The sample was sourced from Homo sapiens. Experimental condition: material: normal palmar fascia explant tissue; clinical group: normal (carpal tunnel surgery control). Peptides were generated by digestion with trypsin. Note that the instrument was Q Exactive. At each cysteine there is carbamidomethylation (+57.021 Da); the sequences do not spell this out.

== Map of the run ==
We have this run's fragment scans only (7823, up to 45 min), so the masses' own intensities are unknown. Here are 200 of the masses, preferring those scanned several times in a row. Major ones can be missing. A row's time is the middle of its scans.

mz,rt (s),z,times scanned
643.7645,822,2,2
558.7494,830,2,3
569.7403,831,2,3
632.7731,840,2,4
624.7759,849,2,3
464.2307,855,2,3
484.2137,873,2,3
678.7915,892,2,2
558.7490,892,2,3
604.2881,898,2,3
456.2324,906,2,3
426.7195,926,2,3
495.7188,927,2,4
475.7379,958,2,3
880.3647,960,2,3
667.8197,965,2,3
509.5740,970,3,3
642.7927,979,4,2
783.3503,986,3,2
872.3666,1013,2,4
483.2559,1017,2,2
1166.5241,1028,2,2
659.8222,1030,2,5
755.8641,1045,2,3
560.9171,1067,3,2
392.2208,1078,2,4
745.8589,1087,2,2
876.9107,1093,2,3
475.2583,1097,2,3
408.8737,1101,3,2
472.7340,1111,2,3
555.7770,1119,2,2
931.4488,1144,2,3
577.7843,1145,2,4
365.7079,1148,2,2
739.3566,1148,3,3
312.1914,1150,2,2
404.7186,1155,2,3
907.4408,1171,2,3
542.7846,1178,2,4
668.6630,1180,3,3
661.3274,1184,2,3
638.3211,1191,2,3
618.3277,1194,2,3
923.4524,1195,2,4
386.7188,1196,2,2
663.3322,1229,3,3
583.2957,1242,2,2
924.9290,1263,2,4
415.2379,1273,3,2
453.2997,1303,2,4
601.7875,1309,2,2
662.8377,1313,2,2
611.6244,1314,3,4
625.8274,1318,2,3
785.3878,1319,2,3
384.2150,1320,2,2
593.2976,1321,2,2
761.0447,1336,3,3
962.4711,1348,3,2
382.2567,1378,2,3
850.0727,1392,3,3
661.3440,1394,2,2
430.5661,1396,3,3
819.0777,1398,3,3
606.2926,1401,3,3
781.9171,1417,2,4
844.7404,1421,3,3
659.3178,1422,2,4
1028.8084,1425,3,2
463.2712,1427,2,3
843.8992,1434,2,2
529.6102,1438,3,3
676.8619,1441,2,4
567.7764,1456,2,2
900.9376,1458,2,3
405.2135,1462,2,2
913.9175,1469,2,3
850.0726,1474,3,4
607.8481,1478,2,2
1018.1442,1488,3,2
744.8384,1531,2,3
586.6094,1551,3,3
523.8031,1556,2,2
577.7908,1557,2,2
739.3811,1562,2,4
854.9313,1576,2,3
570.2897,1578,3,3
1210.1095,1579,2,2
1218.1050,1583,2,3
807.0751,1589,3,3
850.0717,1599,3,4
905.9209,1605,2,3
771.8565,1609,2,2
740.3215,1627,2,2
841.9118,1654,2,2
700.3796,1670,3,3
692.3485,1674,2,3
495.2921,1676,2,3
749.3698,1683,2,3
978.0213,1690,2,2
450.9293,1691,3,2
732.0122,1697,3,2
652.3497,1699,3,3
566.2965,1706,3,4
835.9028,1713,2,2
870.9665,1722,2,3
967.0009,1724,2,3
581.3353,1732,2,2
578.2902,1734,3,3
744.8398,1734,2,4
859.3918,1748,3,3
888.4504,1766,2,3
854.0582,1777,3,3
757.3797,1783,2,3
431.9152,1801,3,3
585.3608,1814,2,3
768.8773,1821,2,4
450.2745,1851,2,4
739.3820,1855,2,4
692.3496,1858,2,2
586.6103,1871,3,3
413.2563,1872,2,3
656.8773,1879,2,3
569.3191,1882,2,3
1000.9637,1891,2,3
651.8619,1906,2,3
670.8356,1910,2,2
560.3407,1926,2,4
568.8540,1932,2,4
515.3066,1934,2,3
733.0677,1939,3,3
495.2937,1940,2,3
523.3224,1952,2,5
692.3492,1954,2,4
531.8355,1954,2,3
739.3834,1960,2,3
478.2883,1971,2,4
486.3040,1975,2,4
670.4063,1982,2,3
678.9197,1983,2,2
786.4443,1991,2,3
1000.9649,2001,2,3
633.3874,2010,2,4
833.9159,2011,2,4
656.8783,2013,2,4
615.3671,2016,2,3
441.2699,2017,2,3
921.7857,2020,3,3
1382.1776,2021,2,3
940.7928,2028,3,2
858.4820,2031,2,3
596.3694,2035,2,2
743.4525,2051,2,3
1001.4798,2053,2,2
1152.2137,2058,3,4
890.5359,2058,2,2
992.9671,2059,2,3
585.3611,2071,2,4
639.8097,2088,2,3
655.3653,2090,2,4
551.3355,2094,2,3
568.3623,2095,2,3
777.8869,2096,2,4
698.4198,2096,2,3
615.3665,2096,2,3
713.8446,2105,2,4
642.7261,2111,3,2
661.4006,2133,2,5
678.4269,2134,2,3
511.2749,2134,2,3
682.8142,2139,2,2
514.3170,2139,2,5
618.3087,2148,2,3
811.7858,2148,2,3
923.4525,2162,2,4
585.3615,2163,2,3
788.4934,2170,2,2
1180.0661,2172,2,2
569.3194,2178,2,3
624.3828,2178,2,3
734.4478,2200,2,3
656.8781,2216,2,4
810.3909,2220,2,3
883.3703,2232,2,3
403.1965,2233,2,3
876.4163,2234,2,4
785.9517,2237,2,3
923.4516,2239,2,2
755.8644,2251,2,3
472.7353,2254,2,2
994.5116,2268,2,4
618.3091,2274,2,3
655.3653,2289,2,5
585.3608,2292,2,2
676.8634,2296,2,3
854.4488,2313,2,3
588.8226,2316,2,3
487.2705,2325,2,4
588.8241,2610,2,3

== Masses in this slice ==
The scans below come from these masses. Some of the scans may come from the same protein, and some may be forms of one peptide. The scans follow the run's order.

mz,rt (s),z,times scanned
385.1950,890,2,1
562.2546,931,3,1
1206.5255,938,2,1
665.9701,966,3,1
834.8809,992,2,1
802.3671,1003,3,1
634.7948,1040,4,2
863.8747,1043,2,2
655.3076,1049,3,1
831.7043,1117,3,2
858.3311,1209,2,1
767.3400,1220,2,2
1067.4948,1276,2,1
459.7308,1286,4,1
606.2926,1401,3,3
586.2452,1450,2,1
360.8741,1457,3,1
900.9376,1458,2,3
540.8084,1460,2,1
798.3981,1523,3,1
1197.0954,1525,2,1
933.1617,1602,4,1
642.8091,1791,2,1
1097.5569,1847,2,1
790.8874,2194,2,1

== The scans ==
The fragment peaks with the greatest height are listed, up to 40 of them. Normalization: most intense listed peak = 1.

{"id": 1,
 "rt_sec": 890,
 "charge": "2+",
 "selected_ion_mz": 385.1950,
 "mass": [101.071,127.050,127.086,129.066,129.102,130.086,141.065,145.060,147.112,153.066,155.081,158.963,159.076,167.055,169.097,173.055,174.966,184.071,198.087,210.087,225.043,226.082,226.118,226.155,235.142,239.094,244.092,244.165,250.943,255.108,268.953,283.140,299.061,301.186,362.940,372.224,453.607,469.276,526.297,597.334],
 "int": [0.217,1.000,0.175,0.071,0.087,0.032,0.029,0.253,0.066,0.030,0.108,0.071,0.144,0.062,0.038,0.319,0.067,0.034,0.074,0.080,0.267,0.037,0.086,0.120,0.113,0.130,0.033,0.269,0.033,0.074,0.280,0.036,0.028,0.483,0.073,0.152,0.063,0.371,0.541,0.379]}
Peaks accounted for: y1 (147.11), y2 (244.17), y3 (301.19), y4 (372.22), y5 (469.28), y5 2+ (235.14), y6 (526.30), y7 (597.33), b2 (173.06), b3 (244.09), y1-H2O (129.10), y1-NH3 (130.09), y2-H2O (226.16), b3-H2O (226.08), a2 (145.06), internal AG-CO (101.07), internal GP-CO (127.09), internal AG (129.07), internal GP (155.08), internal PA (169.10), internal AGP (226.12), internal GPAG (283.14)
Interpretation: GDAGPAGPK
Confidence: confident

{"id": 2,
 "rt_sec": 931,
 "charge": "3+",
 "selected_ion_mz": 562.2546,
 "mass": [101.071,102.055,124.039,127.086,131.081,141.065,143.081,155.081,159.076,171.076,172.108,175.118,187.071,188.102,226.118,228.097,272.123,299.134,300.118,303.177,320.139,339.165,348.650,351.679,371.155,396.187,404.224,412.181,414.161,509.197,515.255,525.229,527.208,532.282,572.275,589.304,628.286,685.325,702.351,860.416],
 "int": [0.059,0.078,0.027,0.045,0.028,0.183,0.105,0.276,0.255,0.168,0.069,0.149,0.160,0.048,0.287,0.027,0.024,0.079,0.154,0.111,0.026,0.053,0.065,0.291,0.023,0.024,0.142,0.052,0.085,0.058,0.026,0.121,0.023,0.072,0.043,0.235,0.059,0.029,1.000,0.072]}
Peaks accounted for: y1 (175.12), y3 (303.18), y4 (404.22), y5 (532.28), y6 (589.30), y7 (702.35), y7 2+ (351.68), y9 (860.42), b2 (187.07), b5 (412.18), b6 (525.23), y5-NH3 (515.26), y6-NH3 (572.28), y7-NH3 (685.33), y13-H2O 2+ (628.29), a2 (159.08), internal PG-CO (127.09), internal P(+15.99)G-CO (143.08), internal PG (155.08), internal P(+15.99)G (171.08), internal PGA (226.12), internal GTP(+15.99) (272.12), internal P(+15.99)GQ (299.13), internal P(+15.99)GE (300.12), internal PGAP(+15.99) (339.17), internal AP(+15.99)GE (371.16), internal PGAP(+15.99)G (396.19), internal P(+15.99)GEN (414.16), immonium Q (101.07), immonium E (102.06)
Interpretation: GEPGAP(+15.99)GENGTP(+15.99)GQTGAR
Confidence: leaning

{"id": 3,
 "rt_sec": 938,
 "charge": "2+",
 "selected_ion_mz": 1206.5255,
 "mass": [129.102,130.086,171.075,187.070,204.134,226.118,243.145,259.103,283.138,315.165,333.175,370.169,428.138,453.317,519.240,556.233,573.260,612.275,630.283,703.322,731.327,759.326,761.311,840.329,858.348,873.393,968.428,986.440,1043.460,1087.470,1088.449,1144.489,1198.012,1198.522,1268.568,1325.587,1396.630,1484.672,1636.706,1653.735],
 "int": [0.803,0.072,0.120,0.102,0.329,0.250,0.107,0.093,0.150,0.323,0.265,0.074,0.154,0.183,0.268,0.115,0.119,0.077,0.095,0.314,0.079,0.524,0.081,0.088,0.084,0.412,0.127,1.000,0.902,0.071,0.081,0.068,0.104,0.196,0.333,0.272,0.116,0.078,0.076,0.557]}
Peaks accounted for: y2 (204.13), y3 (333.18), y5 (519.24), y7 (703.32), y9 (873.39), y10 (986.44), y11 (1043.46), y13 (1268.57), y14 (1325.59), y15 (1396.63), y18 (1653.74), b2 (187.07), b6 (573.26), b7 (630.28), b8 (759.33), b12 (1087.47), b13 (1144.49), y1-H2O (129.10), y1-NH3 (130.09), y3-H2O (315.17), y10-H2O (968.43), y18-NH3 (1636.71), b5-NH3 (428.14), b6-NH3 (556.23), b7-H2O (612.28), a8 (731.33), p-NH3 2+ (1198.01), internal P(+15.99)G (171.08), internal PQ (226.12), internal NK (243.15), internal SGN (259.10), internal GPQ (283.14), p-NH3 2+ M+1 (1198.52)
Interpretation: GESGNKGEP(+15.99)GSAGPQGP(+15.99)P(+15.99)GPSGEEGK
Confidence: leaning

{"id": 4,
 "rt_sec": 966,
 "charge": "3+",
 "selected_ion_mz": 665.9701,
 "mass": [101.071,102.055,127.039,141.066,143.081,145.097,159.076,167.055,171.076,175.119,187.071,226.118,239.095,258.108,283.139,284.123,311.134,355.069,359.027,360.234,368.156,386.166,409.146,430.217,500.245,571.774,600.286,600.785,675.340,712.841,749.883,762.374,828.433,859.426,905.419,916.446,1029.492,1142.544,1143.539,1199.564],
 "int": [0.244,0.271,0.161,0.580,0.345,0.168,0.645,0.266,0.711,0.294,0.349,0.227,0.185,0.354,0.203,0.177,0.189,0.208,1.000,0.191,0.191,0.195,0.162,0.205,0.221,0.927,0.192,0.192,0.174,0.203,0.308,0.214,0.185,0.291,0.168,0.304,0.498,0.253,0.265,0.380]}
Peaks accounted for: y1 (175.12), y3 (360.23), y6 (675.34), y7 (762.37), y8 (859.43), y8 2+ (430.22), y9 (916.45), y10 (1029.49), y11 (1142.54), y11 2+ (571.77), y12 (1199.56), y12 2+ (600.29), y14 2+ (712.84), y19 2+ (905.42), b2 (187.07), a2 (159.08), internal P(+15.99)G-CO (143.08), internal P(+15.99)G (171.08), internal PQ (226.12), internal P(+15.99)GS (258.11), internal GPQ (283.14), internal GP(+15.99)P(+15.99) (284.12), internal P(+15.99)GSAG (386.17), immonium Q (101.07), immonium E (102.06), y12 2+ M+1 (600.79), y11 M+1 (1143.54)
Interpretation: GEP(+15.99)GSAGPQGP(+15.99)P(+15.99)GPSGEEGKR
Confidence: leaning

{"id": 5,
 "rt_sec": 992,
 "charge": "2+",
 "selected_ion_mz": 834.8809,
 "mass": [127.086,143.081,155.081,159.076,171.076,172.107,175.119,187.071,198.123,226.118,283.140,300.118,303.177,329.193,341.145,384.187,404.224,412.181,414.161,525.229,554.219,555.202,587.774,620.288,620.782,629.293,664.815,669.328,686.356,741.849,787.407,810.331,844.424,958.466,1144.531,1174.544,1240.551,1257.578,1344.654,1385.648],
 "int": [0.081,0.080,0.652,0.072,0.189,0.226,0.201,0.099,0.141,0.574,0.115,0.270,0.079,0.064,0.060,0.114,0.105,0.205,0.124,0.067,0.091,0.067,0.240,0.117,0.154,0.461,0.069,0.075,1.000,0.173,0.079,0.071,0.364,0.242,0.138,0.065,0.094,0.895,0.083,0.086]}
Peaks accounted for: y1 (175.12), y3 (303.18), y4 (404.22), y7 (686.36), y8 (787.41), y9 (844.42), y10 (958.47), y12 (1144.53), y13 (1257.58), y13 2+ (629.29), y14 2+ (664.82), y15 (1385.65), y16 2+ (741.85), b2 (187.07), b4 (341.15), b5 (412.18), b6 (525.23), y7-NH3 (669.33), y13-NH3 (1240.55), y13-H2O 2+ (620.29), y13-NH3 2+ (620.78), a2 (159.08), a5 (384.19), internal PG-CO (127.09), internal P(+15.99)G-CO (143.08), internal PG (155.08), internal P(+15.99)G (171.08), internal PGA (226.12), internal PGQ (283.14), internal P(+15.99)GE (300.12), internal P(+15.99)GEN (414.16)
Interpretation: GEPGAP(+15.99)GENGTPGQTGAR
Confidence: fairly confident

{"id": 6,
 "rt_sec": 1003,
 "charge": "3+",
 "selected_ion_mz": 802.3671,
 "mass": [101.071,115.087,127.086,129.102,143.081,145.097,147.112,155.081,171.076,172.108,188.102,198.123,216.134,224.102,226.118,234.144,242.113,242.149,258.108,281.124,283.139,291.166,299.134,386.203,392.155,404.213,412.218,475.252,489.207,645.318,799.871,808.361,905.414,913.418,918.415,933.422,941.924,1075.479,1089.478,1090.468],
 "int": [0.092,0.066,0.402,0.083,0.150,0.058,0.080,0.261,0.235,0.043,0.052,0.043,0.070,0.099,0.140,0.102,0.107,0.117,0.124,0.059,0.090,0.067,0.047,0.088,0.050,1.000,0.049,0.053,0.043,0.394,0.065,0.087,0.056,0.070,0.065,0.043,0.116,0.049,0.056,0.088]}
Peaks accounted for: y1 (147.11), y2 (234.14), y3 (291.17), y4 (404.21), y5 (475.25), y7 (645.32), y10 (918.42), y12 (1089.48), b2 (155.08), b3 (242.11), b4 (299.13), b10 (808.36), b11 (905.41), b13 (1075.48), y1-H2O (129.10), y2-H2O (216.13), y4-H2O (386.20), b3-H2O (224.10), b4-H2O (281.12), a2 (127.09), internal GP(+15.99)-CO (143.08), internal GP(+15.99) (171.08), internal PQ-CO (198.12), internal PQ (226.12), internal P(+15.99)K (242.15), internal P(+15.99)GS (258.11), internal GPQ (283.14), internal P(+15.99)GP(+15.99)K (412.22), immonium Q (101.07)
Interpretation: GPSGPQGP(+15.99)GGPP(+15.99)GP(+15.99)KGNSGEP(+15.99)GAP(+15.99)GSK
Confidence: doubtful
Runners-up: GPSGPQGP(+15.99)GGP(+15.99)P(+15.99)GPKGNSGEP(+15.99)GAP(+15.99)GSK (doubtful); GPSGP(+15.99)QGP(+15.99)GGPP(+15.99)GPKGNSGEP(+15.99)GAP(+15.99)GSK (doubtful); GPSGP(+15.99)QGPGGPP(+15.99)GP(+15.99)KGNSGEP(+15.99)GAP(+15.99)GSK (doubtful)

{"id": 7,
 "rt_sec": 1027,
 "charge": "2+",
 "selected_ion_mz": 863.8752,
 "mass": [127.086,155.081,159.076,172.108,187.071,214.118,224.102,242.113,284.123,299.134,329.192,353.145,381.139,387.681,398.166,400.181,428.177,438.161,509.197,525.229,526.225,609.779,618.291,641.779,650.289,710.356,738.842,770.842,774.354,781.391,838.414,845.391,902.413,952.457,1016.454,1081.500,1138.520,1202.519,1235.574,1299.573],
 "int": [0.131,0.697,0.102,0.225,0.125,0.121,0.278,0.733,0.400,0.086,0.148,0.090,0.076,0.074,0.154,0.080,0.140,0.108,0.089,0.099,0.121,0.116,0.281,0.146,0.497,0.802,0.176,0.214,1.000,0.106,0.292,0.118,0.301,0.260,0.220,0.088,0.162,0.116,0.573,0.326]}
Peaks accounted for: y3 (329.19), y7 (774.35), y8 (845.39), y9 (902.41), y10 (1016.45), y12 (1202.52), y13 (1299.57), y13 2+ (650.29), y16 2+ (770.84), b2 (187.07), b3 (284.12), b5 (428.18), b6 (525.23), y7-CH4SO (710.36), y8-CH4SO (781.39), y9-CH4SO (838.41), y10-CH4SO (952.46), y11-CH4SO (1081.50), y12-CH4SO (1138.52), y13-CH4SO (1235.57), y13-CH4SO 2+ (618.29), y13-NH3 2+ (641.78), y16-CH4SO 2+ (738.84), a2 (159.08), a5 (400.18), internal PG-CO (127.09), internal PG (155.08), internal PGS-H2O (224.10), internal PGS (242.11), internal P(+15.99)GQ (299.13), internal PGEN (398.17), internal PGENGA (526.23)
Interpretation: GEPGSPGENGAP(+15.99)GQM(+15.99)GPR
Confidence: leaning

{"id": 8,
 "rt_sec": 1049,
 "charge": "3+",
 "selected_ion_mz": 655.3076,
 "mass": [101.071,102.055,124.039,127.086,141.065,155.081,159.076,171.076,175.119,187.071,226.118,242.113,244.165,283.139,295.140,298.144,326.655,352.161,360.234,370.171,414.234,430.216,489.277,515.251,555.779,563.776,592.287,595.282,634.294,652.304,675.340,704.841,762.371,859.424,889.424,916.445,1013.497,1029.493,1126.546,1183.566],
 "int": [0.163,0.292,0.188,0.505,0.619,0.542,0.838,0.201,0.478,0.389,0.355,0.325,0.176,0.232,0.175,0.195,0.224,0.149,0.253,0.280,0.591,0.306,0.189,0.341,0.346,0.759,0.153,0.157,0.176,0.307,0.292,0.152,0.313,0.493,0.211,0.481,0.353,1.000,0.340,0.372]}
Peaks accounted for: y1 (175.12), y3 (360.23), y4 (489.28), y6 (675.34), y7 (762.37), y8 (859.42), y8 2+ (430.22), y9 (916.45), y10 (1029.49), y10 2+ (515.25), y11 (1126.55), y11 2+ (563.78), y12 (1183.57), y12 2+ (592.29), y14 2+ (704.84), y19 2+ (889.42), b2 (187.07), a2 (159.08), internal PG-CO (127.09), internal PG (155.08), internal P(+15.99)G (171.08), internal PQ (226.12), internal PGS (242.11), internal GPQ (283.14), internal PGSAG (370.17), immonium Q (101.07), immonium E (102.06)
Interpretation: GEPGSAGPQGPP(+15.99)GPSGEEGKR
Confidence: leaning

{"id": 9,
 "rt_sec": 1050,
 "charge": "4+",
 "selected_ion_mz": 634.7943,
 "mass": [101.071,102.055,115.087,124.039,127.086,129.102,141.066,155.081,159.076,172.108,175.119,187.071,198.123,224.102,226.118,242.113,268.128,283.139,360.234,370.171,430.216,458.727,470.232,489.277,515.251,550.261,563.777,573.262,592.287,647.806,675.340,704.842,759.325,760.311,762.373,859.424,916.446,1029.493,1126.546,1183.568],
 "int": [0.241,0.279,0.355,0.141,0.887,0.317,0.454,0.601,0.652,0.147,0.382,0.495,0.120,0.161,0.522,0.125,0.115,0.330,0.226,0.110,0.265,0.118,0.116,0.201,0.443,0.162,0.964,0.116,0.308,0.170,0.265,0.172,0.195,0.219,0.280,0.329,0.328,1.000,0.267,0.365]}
Peaks accounted for: y1 (175.12), y3 (360.23), y4 (489.28), y6 (675.34), y7 (762.37), y8 (859.42), y8 2+ (430.22), y9 (916.45), y9 2+ (458.73), y10 (1029.49), y10 2+ (515.25), y11 (1126.55), y11 2+ (563.78), y12 (1183.57), y12 2+ (592.29), y14 2+ (704.84), y14 3+ (470.23), b2 (187.07), b6 (573.26), b8 (759.33), y3-NH3 2+ (172.11), y13-NH3 2+ (647.81), a2 (159.08), internal PG-CO (127.09), internal PG (155.08), internal PQ-CO (198.12), internal PGS-H2O (224.10), internal PQ (226.12), internal PGS (242.11), internal GPP(+15.99) (268.13), internal GPQ (283.14), internal PGSAG (370.17), internal PQGPP(+15.99)G (550.26), immonium Q (101.07), immonium E (102.06)
Interpretation: GESGNKGEPGSAGPQGPP(+15.99)GPSGEEGKR
Confidence: fairly confident

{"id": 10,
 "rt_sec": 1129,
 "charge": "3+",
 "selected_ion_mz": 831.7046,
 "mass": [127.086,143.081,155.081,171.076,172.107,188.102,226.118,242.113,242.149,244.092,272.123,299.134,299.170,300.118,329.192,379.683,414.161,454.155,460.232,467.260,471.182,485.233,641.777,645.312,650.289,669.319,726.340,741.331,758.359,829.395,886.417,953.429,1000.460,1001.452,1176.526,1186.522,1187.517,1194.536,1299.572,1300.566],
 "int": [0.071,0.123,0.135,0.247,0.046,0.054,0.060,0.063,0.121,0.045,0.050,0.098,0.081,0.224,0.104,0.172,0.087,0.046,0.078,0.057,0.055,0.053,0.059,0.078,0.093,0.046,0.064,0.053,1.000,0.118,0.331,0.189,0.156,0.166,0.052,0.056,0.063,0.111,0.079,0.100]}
Peaks accounted for: y3 (329.19), y4 (460.23), y6 (645.31), y7 (758.36), y7 2+ (379.68), y8 (829.40), y9 (886.42), y10 (1000.46), y12 (1186.52), y13 (1299.57), y13 2+ (650.29), b3 (244.09), b5 (414.16), b11 (953.43), b14 (1194.54), y7-NH3 (741.33), y13-NH3 2+ (641.78), b14-H2O (1176.53), internal GP-CO (127.09), internal GP(+15.99)-CO (143.08), internal GP (155.08), internal GP(+15.99) (171.08), internal AGP (226.12), internal AGP(+15.99) (242.11), internal P(+15.99)GQ (299.13), internal P(+15.99)GE (300.12), internal P(+15.99)AGPK (467.26), internal P(+15.99)GENG (471.18), y12 M+1 (1187.52), y13 M+1 (1300.57)
Interpretation: GDAGP(+15.99)AGPKGEPGSP(+15.99)GENGAP(+15.99)GQMGPR
Confidence: doubtful
Runners-up: GDAGPAGP(+15.99)KGEPGSP(+15.99)GENGAP(+15.99)GQMGPR (doubtful)

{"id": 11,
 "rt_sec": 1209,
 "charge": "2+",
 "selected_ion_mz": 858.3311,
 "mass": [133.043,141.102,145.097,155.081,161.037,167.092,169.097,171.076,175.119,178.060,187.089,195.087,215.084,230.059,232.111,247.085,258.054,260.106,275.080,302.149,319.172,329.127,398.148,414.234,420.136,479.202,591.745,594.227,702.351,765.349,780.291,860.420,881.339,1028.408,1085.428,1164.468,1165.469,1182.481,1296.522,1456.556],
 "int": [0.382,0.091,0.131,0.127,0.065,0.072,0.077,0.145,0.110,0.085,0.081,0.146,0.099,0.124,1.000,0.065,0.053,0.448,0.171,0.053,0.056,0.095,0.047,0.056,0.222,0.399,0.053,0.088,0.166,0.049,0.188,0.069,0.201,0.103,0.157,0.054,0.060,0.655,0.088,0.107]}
Peaks accounted for: y1 (175.12), y3 (319.17), y4 (479.20), y5 (594.23), y7 (780.29), y8 (881.34), y9 (1028.41), y10 (1085.43), y11 (1182.48), y11 2+ (591.75), y12 (1296.52), y13 (1456.56), b2 (260.11), b3 (420.14), y3-NH3 (302.15), y11-H2O (1164.47), a1 (133.04), a2 (232.11), internal PG (155.08), internal CN-CO (247.09), internal CN (275.08), y11-H2O M+1 (1165.47)
Interpretation: CVCNPGFTGEDCGSR
Confidence: confident

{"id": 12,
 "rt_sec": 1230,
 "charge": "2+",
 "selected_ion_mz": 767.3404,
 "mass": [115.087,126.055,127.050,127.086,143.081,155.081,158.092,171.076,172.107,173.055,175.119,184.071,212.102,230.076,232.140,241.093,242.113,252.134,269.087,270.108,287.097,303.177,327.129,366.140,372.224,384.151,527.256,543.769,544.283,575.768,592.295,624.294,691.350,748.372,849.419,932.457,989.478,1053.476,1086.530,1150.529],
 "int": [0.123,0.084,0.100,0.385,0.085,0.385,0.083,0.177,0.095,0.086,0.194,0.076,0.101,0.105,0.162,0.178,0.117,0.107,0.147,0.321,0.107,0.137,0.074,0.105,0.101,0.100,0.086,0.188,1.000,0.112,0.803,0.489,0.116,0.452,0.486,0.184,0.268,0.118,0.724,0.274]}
Peaks accounted for: y1 (175.12), y2 (232.14), y3 (303.18), y6 (544.28), y7 (691.35), y8 (748.37), y9 (849.42), y11 (1053.48), y12 (1150.53), y12 2+ (575.77), y13 2+ (624.29), b2 (173.06), b3 (230.08), b4 (287.10), b5 (384.15), y1-NH3 (158.09), y6-NH3 (527.26), y10-CH4SO (932.46), y11-CH4SO (989.48), y12-CH4SO (1086.53), y12-CH4SO 2+ (543.77), y13-CH4SO 2+ (592.30), b4-H2O (269.09), b5-H2O (366.14), internal AA-CO (115.09), internal GP-CO (127.09), internal AA (143.08), internal GP (155.08), internal P(+15.99)G (171.08), internal GGP (212.10), internal P(+15.99)GA (242.11), internal GPP (252.13), internal DGGP (327.13)
Interpretation: GDGGPPGM(+15.99)TGFP(+15.99)GAAGR
Confidence: tentative
Runners-up: GDGGPP(+15.99)GMTGFP(+15.99)GAAGR (doubtful)

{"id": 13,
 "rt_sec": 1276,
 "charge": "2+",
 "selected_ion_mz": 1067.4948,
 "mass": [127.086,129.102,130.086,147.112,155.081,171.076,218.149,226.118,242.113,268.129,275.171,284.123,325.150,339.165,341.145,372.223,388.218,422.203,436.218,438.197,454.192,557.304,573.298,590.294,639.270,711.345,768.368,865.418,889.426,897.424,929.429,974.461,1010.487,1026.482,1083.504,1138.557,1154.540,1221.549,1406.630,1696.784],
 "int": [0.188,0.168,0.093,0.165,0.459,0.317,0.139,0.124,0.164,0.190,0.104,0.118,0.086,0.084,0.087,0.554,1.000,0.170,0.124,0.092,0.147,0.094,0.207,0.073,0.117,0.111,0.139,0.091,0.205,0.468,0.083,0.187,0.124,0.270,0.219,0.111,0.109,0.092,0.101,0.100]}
Peaks accounted for: y1 (147.11), y2 (218.15), y3 (275.17), y4 (388.22), y6 (573.30), y10 (929.43), y11 (1026.48), y12 (1083.50), y13 (1154.54), y19 (1696.78), y20 2+ (897.42), y22 2+ (974.46), b3 (284.12), b4 (341.15), b5 (438.20), y1-H2O (129.10), y1-NH3 (130.09), internal PG-CO (127.09), internal PG (155.08), internal P(+15.99)G (171.08), internal GPA (226.12), internal QP(+15.99) (242.11), internal GPP(+15.99) (268.13), internal GPP(+15.99)G (325.15), internal P(+15.99)GPA (339.17), internal PGPP(+15.99)G (422.20), internal PP(+15.99)GPA (436.22), internal PP(+15.99)GAD (454.19)
Interpretation: GEPGPP(+15.99)GPAGFAGPP(+15.99)GADGQP(+15.99)GAK
Confidence: leaning

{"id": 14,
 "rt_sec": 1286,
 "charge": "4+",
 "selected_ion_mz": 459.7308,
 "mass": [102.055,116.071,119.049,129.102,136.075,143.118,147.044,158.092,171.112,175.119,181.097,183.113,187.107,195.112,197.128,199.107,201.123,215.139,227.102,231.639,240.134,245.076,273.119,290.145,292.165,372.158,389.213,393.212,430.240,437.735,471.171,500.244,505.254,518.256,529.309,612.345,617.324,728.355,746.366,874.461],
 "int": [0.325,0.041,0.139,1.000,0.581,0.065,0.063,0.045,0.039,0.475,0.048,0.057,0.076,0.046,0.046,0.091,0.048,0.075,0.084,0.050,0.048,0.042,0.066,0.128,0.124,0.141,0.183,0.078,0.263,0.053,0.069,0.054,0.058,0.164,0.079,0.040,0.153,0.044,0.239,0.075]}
Peaks accounted for: y1 (175.12), y2 (290.15), y3 (389.21), y3 2+ (195.11), y4 (518.26), y5 (617.32), y6 (746.37), y7 (874.46), y7 2+ (437.74), b2 (292.17), b3 (393.21), y1-NH3 (158.09), y2-NH3 (273.12), y4-H2O (500.24), y6-H2O (728.36), internal TP-CO (171.11), internal TP-H2O (181.10), internal TP (199.11), internal PE (227.10), internal ED (245.08), internal PEED (471.17), immonium E (102.06), immonium Y (136.08)
Interpretation: YKTPEEDVKEVEVDR
Confidence: confident

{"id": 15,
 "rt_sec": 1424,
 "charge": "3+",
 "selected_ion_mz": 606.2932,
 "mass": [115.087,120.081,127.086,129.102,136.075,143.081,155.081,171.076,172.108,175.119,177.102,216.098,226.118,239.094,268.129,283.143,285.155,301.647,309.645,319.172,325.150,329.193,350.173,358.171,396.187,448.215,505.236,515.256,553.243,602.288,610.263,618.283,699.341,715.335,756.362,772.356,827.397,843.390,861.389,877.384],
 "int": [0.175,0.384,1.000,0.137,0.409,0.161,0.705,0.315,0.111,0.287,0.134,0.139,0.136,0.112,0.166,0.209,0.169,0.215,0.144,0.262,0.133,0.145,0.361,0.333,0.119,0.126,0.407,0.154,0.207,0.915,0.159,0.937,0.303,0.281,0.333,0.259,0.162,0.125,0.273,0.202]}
Peaks accounted for: y1 (175.12), y3 (319.17), y4 (448.22), y5 (505.24), y6 (602.29), y6 2+ (301.65), y7 (699.34), y7 2+ (350.17), y8 (756.36), y9 (827.40), b2 (155.08), b3 (268.13), b4 (325.15), b6 (553.24), b7 (610.26), b10 (877.38), y4-NH3 2+ (216.10), a2 (127.09), internal P(+15.99)G-CO (143.08), internal P(+15.99)G (171.08), internal AGP (226.12)
Interpretation: GPP(+15.99)GPMGPP(+15.99)GLAGPPGESGR
Confidence: tentative
Runners-up: GPP(+15.99)GPMGPPGLAGPP(+15.99)GESGR (doubtful)

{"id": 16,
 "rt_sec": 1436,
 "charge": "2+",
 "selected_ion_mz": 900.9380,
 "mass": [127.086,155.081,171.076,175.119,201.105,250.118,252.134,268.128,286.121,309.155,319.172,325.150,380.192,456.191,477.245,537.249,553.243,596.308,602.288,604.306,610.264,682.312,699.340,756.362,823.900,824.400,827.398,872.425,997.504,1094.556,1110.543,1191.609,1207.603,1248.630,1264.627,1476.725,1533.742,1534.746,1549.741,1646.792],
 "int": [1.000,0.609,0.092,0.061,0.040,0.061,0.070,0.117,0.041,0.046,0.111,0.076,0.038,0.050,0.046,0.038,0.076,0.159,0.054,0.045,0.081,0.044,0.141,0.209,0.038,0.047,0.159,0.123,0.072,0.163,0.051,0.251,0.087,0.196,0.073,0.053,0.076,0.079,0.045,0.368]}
Peaks accounted for: y1 (175.12), y3 (319.17), y6 (602.29), y7 (699.34), y8 (756.36), y9 (827.40), y11 (997.50), y12 (1094.56), y13 (1191.61), y13 2+ (596.31), y14 (1248.63), y17 (1549.74), y18 (1646.79), y18 2+ (823.90), y19 2+ (872.43), b2 (155.08), b3 (252.13), b4 (309.16), b6 (553.24), b7 (610.26), y7-NH3 (682.31), a2 (127.09), internal PGPM(+15.99)G (456.19), y18 2+ M+1 (824.40)
Interpretation: GPPGPM(+15.99)GPPGLAGPPGESGR
Confidence: tentative
Runners-up: GPP(+15.99)GPMGPPGLAGPPGESGR (tentative)

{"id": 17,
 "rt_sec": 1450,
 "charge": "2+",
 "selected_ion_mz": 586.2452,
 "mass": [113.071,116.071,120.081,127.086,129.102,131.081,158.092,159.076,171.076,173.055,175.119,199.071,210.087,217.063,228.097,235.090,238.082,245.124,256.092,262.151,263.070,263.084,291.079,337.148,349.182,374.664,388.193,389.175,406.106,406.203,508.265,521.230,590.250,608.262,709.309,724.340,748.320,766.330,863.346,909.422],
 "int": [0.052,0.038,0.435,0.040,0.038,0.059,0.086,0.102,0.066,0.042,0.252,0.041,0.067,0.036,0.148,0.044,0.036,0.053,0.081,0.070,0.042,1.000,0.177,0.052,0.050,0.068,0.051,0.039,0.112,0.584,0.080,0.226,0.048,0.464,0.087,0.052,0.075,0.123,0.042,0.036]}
Peaks accounted for: y1 (175.12), y3 (508.27), y5 (724.34), y7 (909.42), b2 (263.07), y1-NH3 (158.09), b2-CH4SO (199.07), b3-CH4SO (256.09), immonium F (120.08)
Interpretation: M(+15.99)DGQTDFWR
Confidence: confident

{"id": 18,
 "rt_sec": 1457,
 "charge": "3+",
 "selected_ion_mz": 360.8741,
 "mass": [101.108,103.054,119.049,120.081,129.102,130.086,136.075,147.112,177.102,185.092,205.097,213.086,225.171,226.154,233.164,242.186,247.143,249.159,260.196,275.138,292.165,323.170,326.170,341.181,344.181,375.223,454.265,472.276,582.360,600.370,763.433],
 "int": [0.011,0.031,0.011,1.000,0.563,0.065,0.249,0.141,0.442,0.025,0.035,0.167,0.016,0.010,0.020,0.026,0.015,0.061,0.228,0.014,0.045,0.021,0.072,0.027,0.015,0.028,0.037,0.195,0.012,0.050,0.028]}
Peaks accounted for: y1 (147.11), y2 (260.20), y3 (375.22), y4 (472.28), y5 (600.37), y6 (763.43), b2 (205.10), y1-H2O (129.10), y1-NH3 (130.09), y2-H2O (242.19), y4-H2O (454.27), y5-H2O (582.36), a2 (177.10), internal PD-CO (185.09), internal PD (213.09), internal KP (226.15), internal YK (292.17), internal PDL (326.17), internal KPD (341.18), immonium K (101.11), immonium F (120.08), immonium Y (136.08)
Interpretation: GFIYKPDLK
Confidence: confident

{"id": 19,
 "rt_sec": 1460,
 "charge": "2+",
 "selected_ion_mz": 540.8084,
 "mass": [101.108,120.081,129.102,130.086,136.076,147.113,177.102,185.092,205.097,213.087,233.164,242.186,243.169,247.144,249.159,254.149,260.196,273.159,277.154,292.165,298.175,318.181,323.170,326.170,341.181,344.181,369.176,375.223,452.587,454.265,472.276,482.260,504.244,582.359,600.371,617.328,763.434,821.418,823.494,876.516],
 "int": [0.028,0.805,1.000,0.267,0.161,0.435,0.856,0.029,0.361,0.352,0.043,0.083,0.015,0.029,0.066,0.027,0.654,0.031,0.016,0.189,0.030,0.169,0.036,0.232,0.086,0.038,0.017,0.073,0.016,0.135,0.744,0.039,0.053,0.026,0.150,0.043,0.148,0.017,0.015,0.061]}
Same neutral mass as scan 18, at another charge and at about the same time. The peaks in common include scan 18's b2, y1, y2, y3, y4, y5 and y6.
Peaks accounted for: y1 (147.11), y2 (260.20), y3 (375.22), y4 (472.28), y5 (600.37), y6 (763.43), y7 (876.52), b2 (205.10), b3 (318.18), b7 (821.42), y1-H2O (129.10), y1-NH3 (130.09), y2-H2O (242.19), y2-NH3 (243.17), y4-H2O (454.27), y5-H2O (582.36), a2 (177.10), internal PD-CO (185.09), internal PD (213.09), internal IY-CO (249.16), internal IY (277.15), internal YK (292.17), internal PDL (326.17), internal KPD (341.18), internal YKPD (504.24), immonium K (101.11), immonium F (120.08), immonium Y (136.08)
Interpretation: GFIYKPDLK
Confidence: confident

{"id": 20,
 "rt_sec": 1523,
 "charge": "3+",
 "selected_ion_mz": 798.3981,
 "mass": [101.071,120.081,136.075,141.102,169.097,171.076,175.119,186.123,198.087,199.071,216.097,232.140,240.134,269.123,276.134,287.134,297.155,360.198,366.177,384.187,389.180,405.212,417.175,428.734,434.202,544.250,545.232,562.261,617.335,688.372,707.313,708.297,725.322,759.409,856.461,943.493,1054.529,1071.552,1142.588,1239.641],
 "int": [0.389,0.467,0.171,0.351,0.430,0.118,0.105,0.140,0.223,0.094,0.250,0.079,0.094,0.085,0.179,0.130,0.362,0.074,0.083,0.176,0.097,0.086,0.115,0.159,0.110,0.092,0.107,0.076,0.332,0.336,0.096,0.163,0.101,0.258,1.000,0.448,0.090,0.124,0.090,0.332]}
Peaks accounted for: y1 (175.12), y2 (232.14), y3 (360.20), y6 (617.34), y7 (688.37), y8 (759.41), y9 (856.46), y9 2+ (428.73), y10 (943.49), y11 (1071.55), y12 (1142.59), y13 (1239.64), b2 (216.10), b3 (287.13), b4 (434.20), b5 (562.26), b6 (725.32), y11-NH3 (1054.53), b2-H2O (198.09), b2-NH3 (199.07), b3-H2O (269.12), b4-NH3 (417.18), b5-H2O (544.25), b5-NH3 (545.23), b6-H2O (707.31), b6-NH3 (708.30), a1 (101.07), internal PA-CO (141.10), internal PA (169.10), internal PAA (240.13), internal FQ (276.13), internal PAQ (297.16), internal PAQS (384.19), internal QYL (405.21), immonium F (120.08), immonium Y (136.08)
Interpretation: QSAFQYLQSTPAQSPAAGTVQGR
Confidence: confident

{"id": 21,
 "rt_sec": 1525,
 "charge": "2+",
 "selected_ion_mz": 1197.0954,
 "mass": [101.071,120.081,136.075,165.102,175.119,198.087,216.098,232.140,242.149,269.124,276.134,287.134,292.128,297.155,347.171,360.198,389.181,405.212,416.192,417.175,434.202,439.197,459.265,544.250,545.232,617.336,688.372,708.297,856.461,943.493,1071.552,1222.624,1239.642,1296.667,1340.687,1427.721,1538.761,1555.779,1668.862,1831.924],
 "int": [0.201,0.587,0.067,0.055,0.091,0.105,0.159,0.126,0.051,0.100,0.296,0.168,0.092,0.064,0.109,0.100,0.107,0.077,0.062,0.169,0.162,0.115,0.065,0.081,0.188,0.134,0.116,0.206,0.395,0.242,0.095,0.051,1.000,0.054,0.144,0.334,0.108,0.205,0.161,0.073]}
Same neutral mass as scan 20, in a different charge state and at about the same time. Shared peaks include scan 20's y2, y3, y6, y7, y9, y10, y11 and y13.
Peaks accounted for: y1 (175.12), y2 (232.14), y3 (360.20), y4 (459.27), y6 (617.34), y7 (688.37), y9 (856.46), y10 (943.49), y11 (1071.55), y13 (1239.64), y14 (1340.69), y15 (1427.72), y16 (1555.78), y17 (1668.86), y18 (1831.92), b2 (216.10), b3 (287.13), b4 (434.20), y13-NH3 (1222.62), y16-NH3 (1538.76), b2-H2O (198.09), b3-H2O (269.12), b4-H2O (416.19), b4-NH3 (417.18), b5-H2O (544.25), b5-NH3 (545.23), b6-NH3 (708.30), a1 (101.07), internal LQ (242.15), internal FQ (276.13), internal QY (292.13), internal PAQ (297.16), internal AFQ (347.17), internal QYL (405.21), internal FQY (439.20), immonium F (120.08), immonium Y (136.08)
Interpretation: QSAFQYLQSTPAQSPAAGTVQGR
Confidence: confident

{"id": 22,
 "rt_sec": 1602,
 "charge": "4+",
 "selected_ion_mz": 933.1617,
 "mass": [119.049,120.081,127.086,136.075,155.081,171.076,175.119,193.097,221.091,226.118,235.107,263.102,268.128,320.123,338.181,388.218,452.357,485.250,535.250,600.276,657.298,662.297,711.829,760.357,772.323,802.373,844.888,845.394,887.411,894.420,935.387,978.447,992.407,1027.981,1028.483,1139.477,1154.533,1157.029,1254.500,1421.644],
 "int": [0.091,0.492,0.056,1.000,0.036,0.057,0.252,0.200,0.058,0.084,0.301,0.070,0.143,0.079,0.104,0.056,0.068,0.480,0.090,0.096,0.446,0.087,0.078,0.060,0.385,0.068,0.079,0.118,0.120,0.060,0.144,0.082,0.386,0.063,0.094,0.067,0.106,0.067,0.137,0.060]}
Peaks accounted for: y1 (175.12), y2 (338.18), y3 (485.25), y4 (600.28), y5 (657.30), y6 (772.32), y7 (935.39), y8 (992.41), y9 (1139.48), y10 (1254.50), b2 (155.08), b7 (662.30), b10 (887.41), b13 (1154.53), b16 (1421.64), b19 2+ (844.89), b22 2+ (978.45), b23 2+ (1027.98), b27 2+ (1157.03), a2 (127.09), internal P(+15.99)G (171.08), internal GY-CO (193.10), internal GY (221.09), internal PQ (226.12), internal DF-CO (235.11), internal DF (263.10), internal GPP(+15.99) (268.13), internal DFG (320.12), internal PP(+15.99)GP(+15.99)PG (535.25), immonium F (120.08), immonium Y (136.08), b19 2+ M+1 (845.39), b23 2+ M+1 (1028.48)
Interpretation: GPQGHQGPAGPP(+15.99)GP(+15.99)PGPP(+15.99)GP(+15.99)PGVSGGGYDFGYDGDFYR
Confidence: doubtful
Runners-up: GPQGHQGPAGP(+15.99)PGPP(+15.99)GPP(+15.99)GP(+15.99)PGVSGGGYDFGYDGDFYR (doubtful); GPQGHQGPAGP(+15.99)PGP(+15.99)PGPP(+15.99)GPP(+15.99)GVSGGGYDFGYDGDFYR (doubtful)

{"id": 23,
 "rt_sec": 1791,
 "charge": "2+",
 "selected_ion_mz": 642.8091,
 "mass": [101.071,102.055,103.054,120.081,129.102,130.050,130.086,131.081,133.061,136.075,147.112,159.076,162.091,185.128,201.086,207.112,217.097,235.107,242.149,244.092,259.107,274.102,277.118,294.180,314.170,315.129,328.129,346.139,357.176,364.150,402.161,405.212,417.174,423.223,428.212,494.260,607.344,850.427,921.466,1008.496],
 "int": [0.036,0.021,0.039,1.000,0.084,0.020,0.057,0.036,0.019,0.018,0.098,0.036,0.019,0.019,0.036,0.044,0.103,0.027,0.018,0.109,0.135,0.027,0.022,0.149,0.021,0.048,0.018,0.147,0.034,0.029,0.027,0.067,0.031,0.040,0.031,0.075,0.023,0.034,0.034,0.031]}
Peaks accounted for: y1 (147.11), y2 (294.18), y3 (423.22), y4 (494.26), y5 (607.34), y7 (850.43), y8 (921.47), y9 (1008.50), b1 (130.05), b2 (277.12), b3 (364.15), y1-H2O (129.10), y1-NH3 (130.09), y3-H2O (405.21), b2-H2O (259.11), b3-H2O (346.14), b4-H2O (417.17), a1 (102.06), internal SA-CO (131.08), internal SA (159.08), internal IA (185.13), internal AE (201.09), internal FS-CO (207.11), internal FS-H2O (217.10), internal FS (235.11), internal QI (242.15), internal DQ (244.09), internal SAD (274.10), internal IAE (314.17), internal ADQ (315.13), internal DQI (357.18), internal SADQ (402.16), internal ADQI (428.21), immonium Q (101.07), immonium F (120.08)
Interpretation: (+42.01)-SFSADQIAEFK
Confidence: confident

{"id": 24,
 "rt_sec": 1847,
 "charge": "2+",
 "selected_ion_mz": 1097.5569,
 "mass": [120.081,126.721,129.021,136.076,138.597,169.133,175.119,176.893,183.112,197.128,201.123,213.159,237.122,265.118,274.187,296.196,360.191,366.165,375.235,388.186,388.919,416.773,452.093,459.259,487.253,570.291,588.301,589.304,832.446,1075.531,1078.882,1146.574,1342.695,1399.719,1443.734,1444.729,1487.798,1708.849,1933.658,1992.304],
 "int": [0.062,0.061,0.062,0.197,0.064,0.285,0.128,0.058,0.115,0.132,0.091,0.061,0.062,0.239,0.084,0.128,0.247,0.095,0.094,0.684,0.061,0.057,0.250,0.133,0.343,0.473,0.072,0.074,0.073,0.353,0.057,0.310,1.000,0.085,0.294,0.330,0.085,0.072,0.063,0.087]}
Peaks accounted for: y1 (175.12), y2 (274.19), y3 (375.24), y7 (832.45), y10 (1075.53), y11 (1146.57), y13 (1342.70), y14 (1443.73), b3 (388.19), b4 (487.25), b5 (588.30), b5-H2O (570.29), a3 (360.19), a4 (459.26), internal PV-CO (169.13), internal VT-H2O (183.11), internal PV (197.13), internal VT (201.12), internal LV (213.16), internal TY-CO (237.12), internal TY (265.12), internal TYT (366.17), immonium Y (136.08), y14 M+1 (1444.73)
Interpretation: (-17.03)-QYLVTYTPVAGGETQEVTVR
Confidence: confident

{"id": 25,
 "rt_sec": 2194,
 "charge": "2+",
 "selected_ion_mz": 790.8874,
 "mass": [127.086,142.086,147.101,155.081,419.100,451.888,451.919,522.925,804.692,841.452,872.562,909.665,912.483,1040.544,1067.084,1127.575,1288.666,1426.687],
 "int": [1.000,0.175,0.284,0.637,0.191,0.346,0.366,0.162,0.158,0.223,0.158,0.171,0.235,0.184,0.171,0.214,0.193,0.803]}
Peaks accounted for: y9 (841.45), y10 (912.48), y12 (1040.54), y13 (1127.58), y16 (1426.69), b2 (155.08), a2 (127.09)
Interpretation: GPP(+15.99)GESGAAGPTGPIGSR
Confidence: tentative

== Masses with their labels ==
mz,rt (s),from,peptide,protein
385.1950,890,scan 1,GDAGPAGPK,COL1A1
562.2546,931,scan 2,GEPGAP(+15.99)GENGTP(+15.99)GQTGAR (uncertain),"COL1A2, if the peptide is right"
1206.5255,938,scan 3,GESGNKGEP(+15.99)GSAGPQGP(+15.99)P(+15.99)GPSGEEGK (uncertain),"COL1A2, if the peptide is right"
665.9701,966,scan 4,GEP(+15.99)GSAGPQGP(+15.99)P(+15.99)GPSGEEGKR (uncertain),"COL1A2, if the peptide is right"
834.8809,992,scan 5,GEPGAP(+15.99)GENGTPGQTGAR,COL1A2
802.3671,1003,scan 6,GPSGPQGP(+15.99)GGPP(+15.99)GP(+15.99)KGNSGEP(+15.99)GAP(+15.99)GSK (only a guess),"COL1A1, if the peptide is right"
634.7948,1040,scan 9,GESGNKGEPGSAGPQGPP(+15.99)GPSGEEGKR,COL1A2
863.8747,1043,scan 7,GEPGSPGENGAP(+15.99)GQM(+15.99)GPR (uncertain),"COL1A1, if the peptide is right"
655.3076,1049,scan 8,GEPGSAGPQGPP(+15.99)GPSGEEGKR (uncertain),"COL1A2, if the peptide is right"
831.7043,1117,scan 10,GDAGP(+15.99)AGPKGEPGSP(+15.99)GENGAP(+15.99)GQMGPR (only a guess),"COL1A1, if the peptide is right"
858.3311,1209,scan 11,CVCNPGFTGEDCGSR,TNXB
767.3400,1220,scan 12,GDGGPPGM(+15.99)TGFP(+15.99)GAAGR (only a guess),"COL1A2, if the peptide is right"
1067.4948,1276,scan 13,GEPGPP(+15.99)GPAGFAGPP(+15.99)GADGQP(+15.99)GAK (uncertain),"COL1A1, if the peptide is right"
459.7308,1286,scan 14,YKTPEEDVKEVEVDR,COL12A1
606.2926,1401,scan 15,GPP(+15.99)GPMGPP(+15.99)GLAGPPGESGR (only a guess),"COL1A1, if the peptide is right"
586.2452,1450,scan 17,M(+15.99)DGQTDFWR,TNXB
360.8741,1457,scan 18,GFIYKPDLK,FBN1
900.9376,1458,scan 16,GPPGPM(+15.99)GPPGLAGPPGESGR (site uncertain),COL1A1
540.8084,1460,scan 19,GFIYKPDLK,FBN1
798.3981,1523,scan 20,QSAFQYLQSTPAQSPAAGTVQGR,CILP
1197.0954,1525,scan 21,QSAFQYLQSTPAQSPAAGTVQGR,CILP
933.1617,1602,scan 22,GPQGHQGPAGPP(+15.99)GP(+15.99)PGPP(+15.99)GP(+15.99)PGVSGGGYDFGYDGDFYR (only a guess),"COL1A2, if the peptide is right"
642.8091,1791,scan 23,(+42.01)-SFSADQIAEFK,MYL1
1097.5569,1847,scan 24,(-17.03)-QYLVTYTPVAGGETQEVTVR,COL12A1
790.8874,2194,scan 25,GPP(+15.99)GESGAAGPTGPIGSR (only a guess),"COL1A2, if the peptide is right"

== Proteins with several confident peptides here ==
- Scans 1 and 16: 2 peptides of Collagen alpha-1(I) chain (COL1A1, P02452). These scans cover residues 278-286 and 995-1014 of its 1464 residues. Scans 6, 7, 10, 13 and 15 may belong here too.
- Scans 5 and 9: 2 peptides of Collagen alpha-2(I) chain (COL1A2, P08123). These scans cover residues 199-216 and 355-381 of its 1366 residues. Scans 2, 3, 4, 8, 12, 22 and 25 may belong here too.
- Scans 11 and 17: 2 peptides of Tenascin-X (TNXB, P22105). These scans cover residues 512-526 and 4076-4084 of its 4244 residues.
- Scans 14 and 24: 2 peptides of Collagen alpha-1(XII) chain (COL12A1, Q99715). These scans cover residues 843-862 and 1600-1614 of its 3063 residues.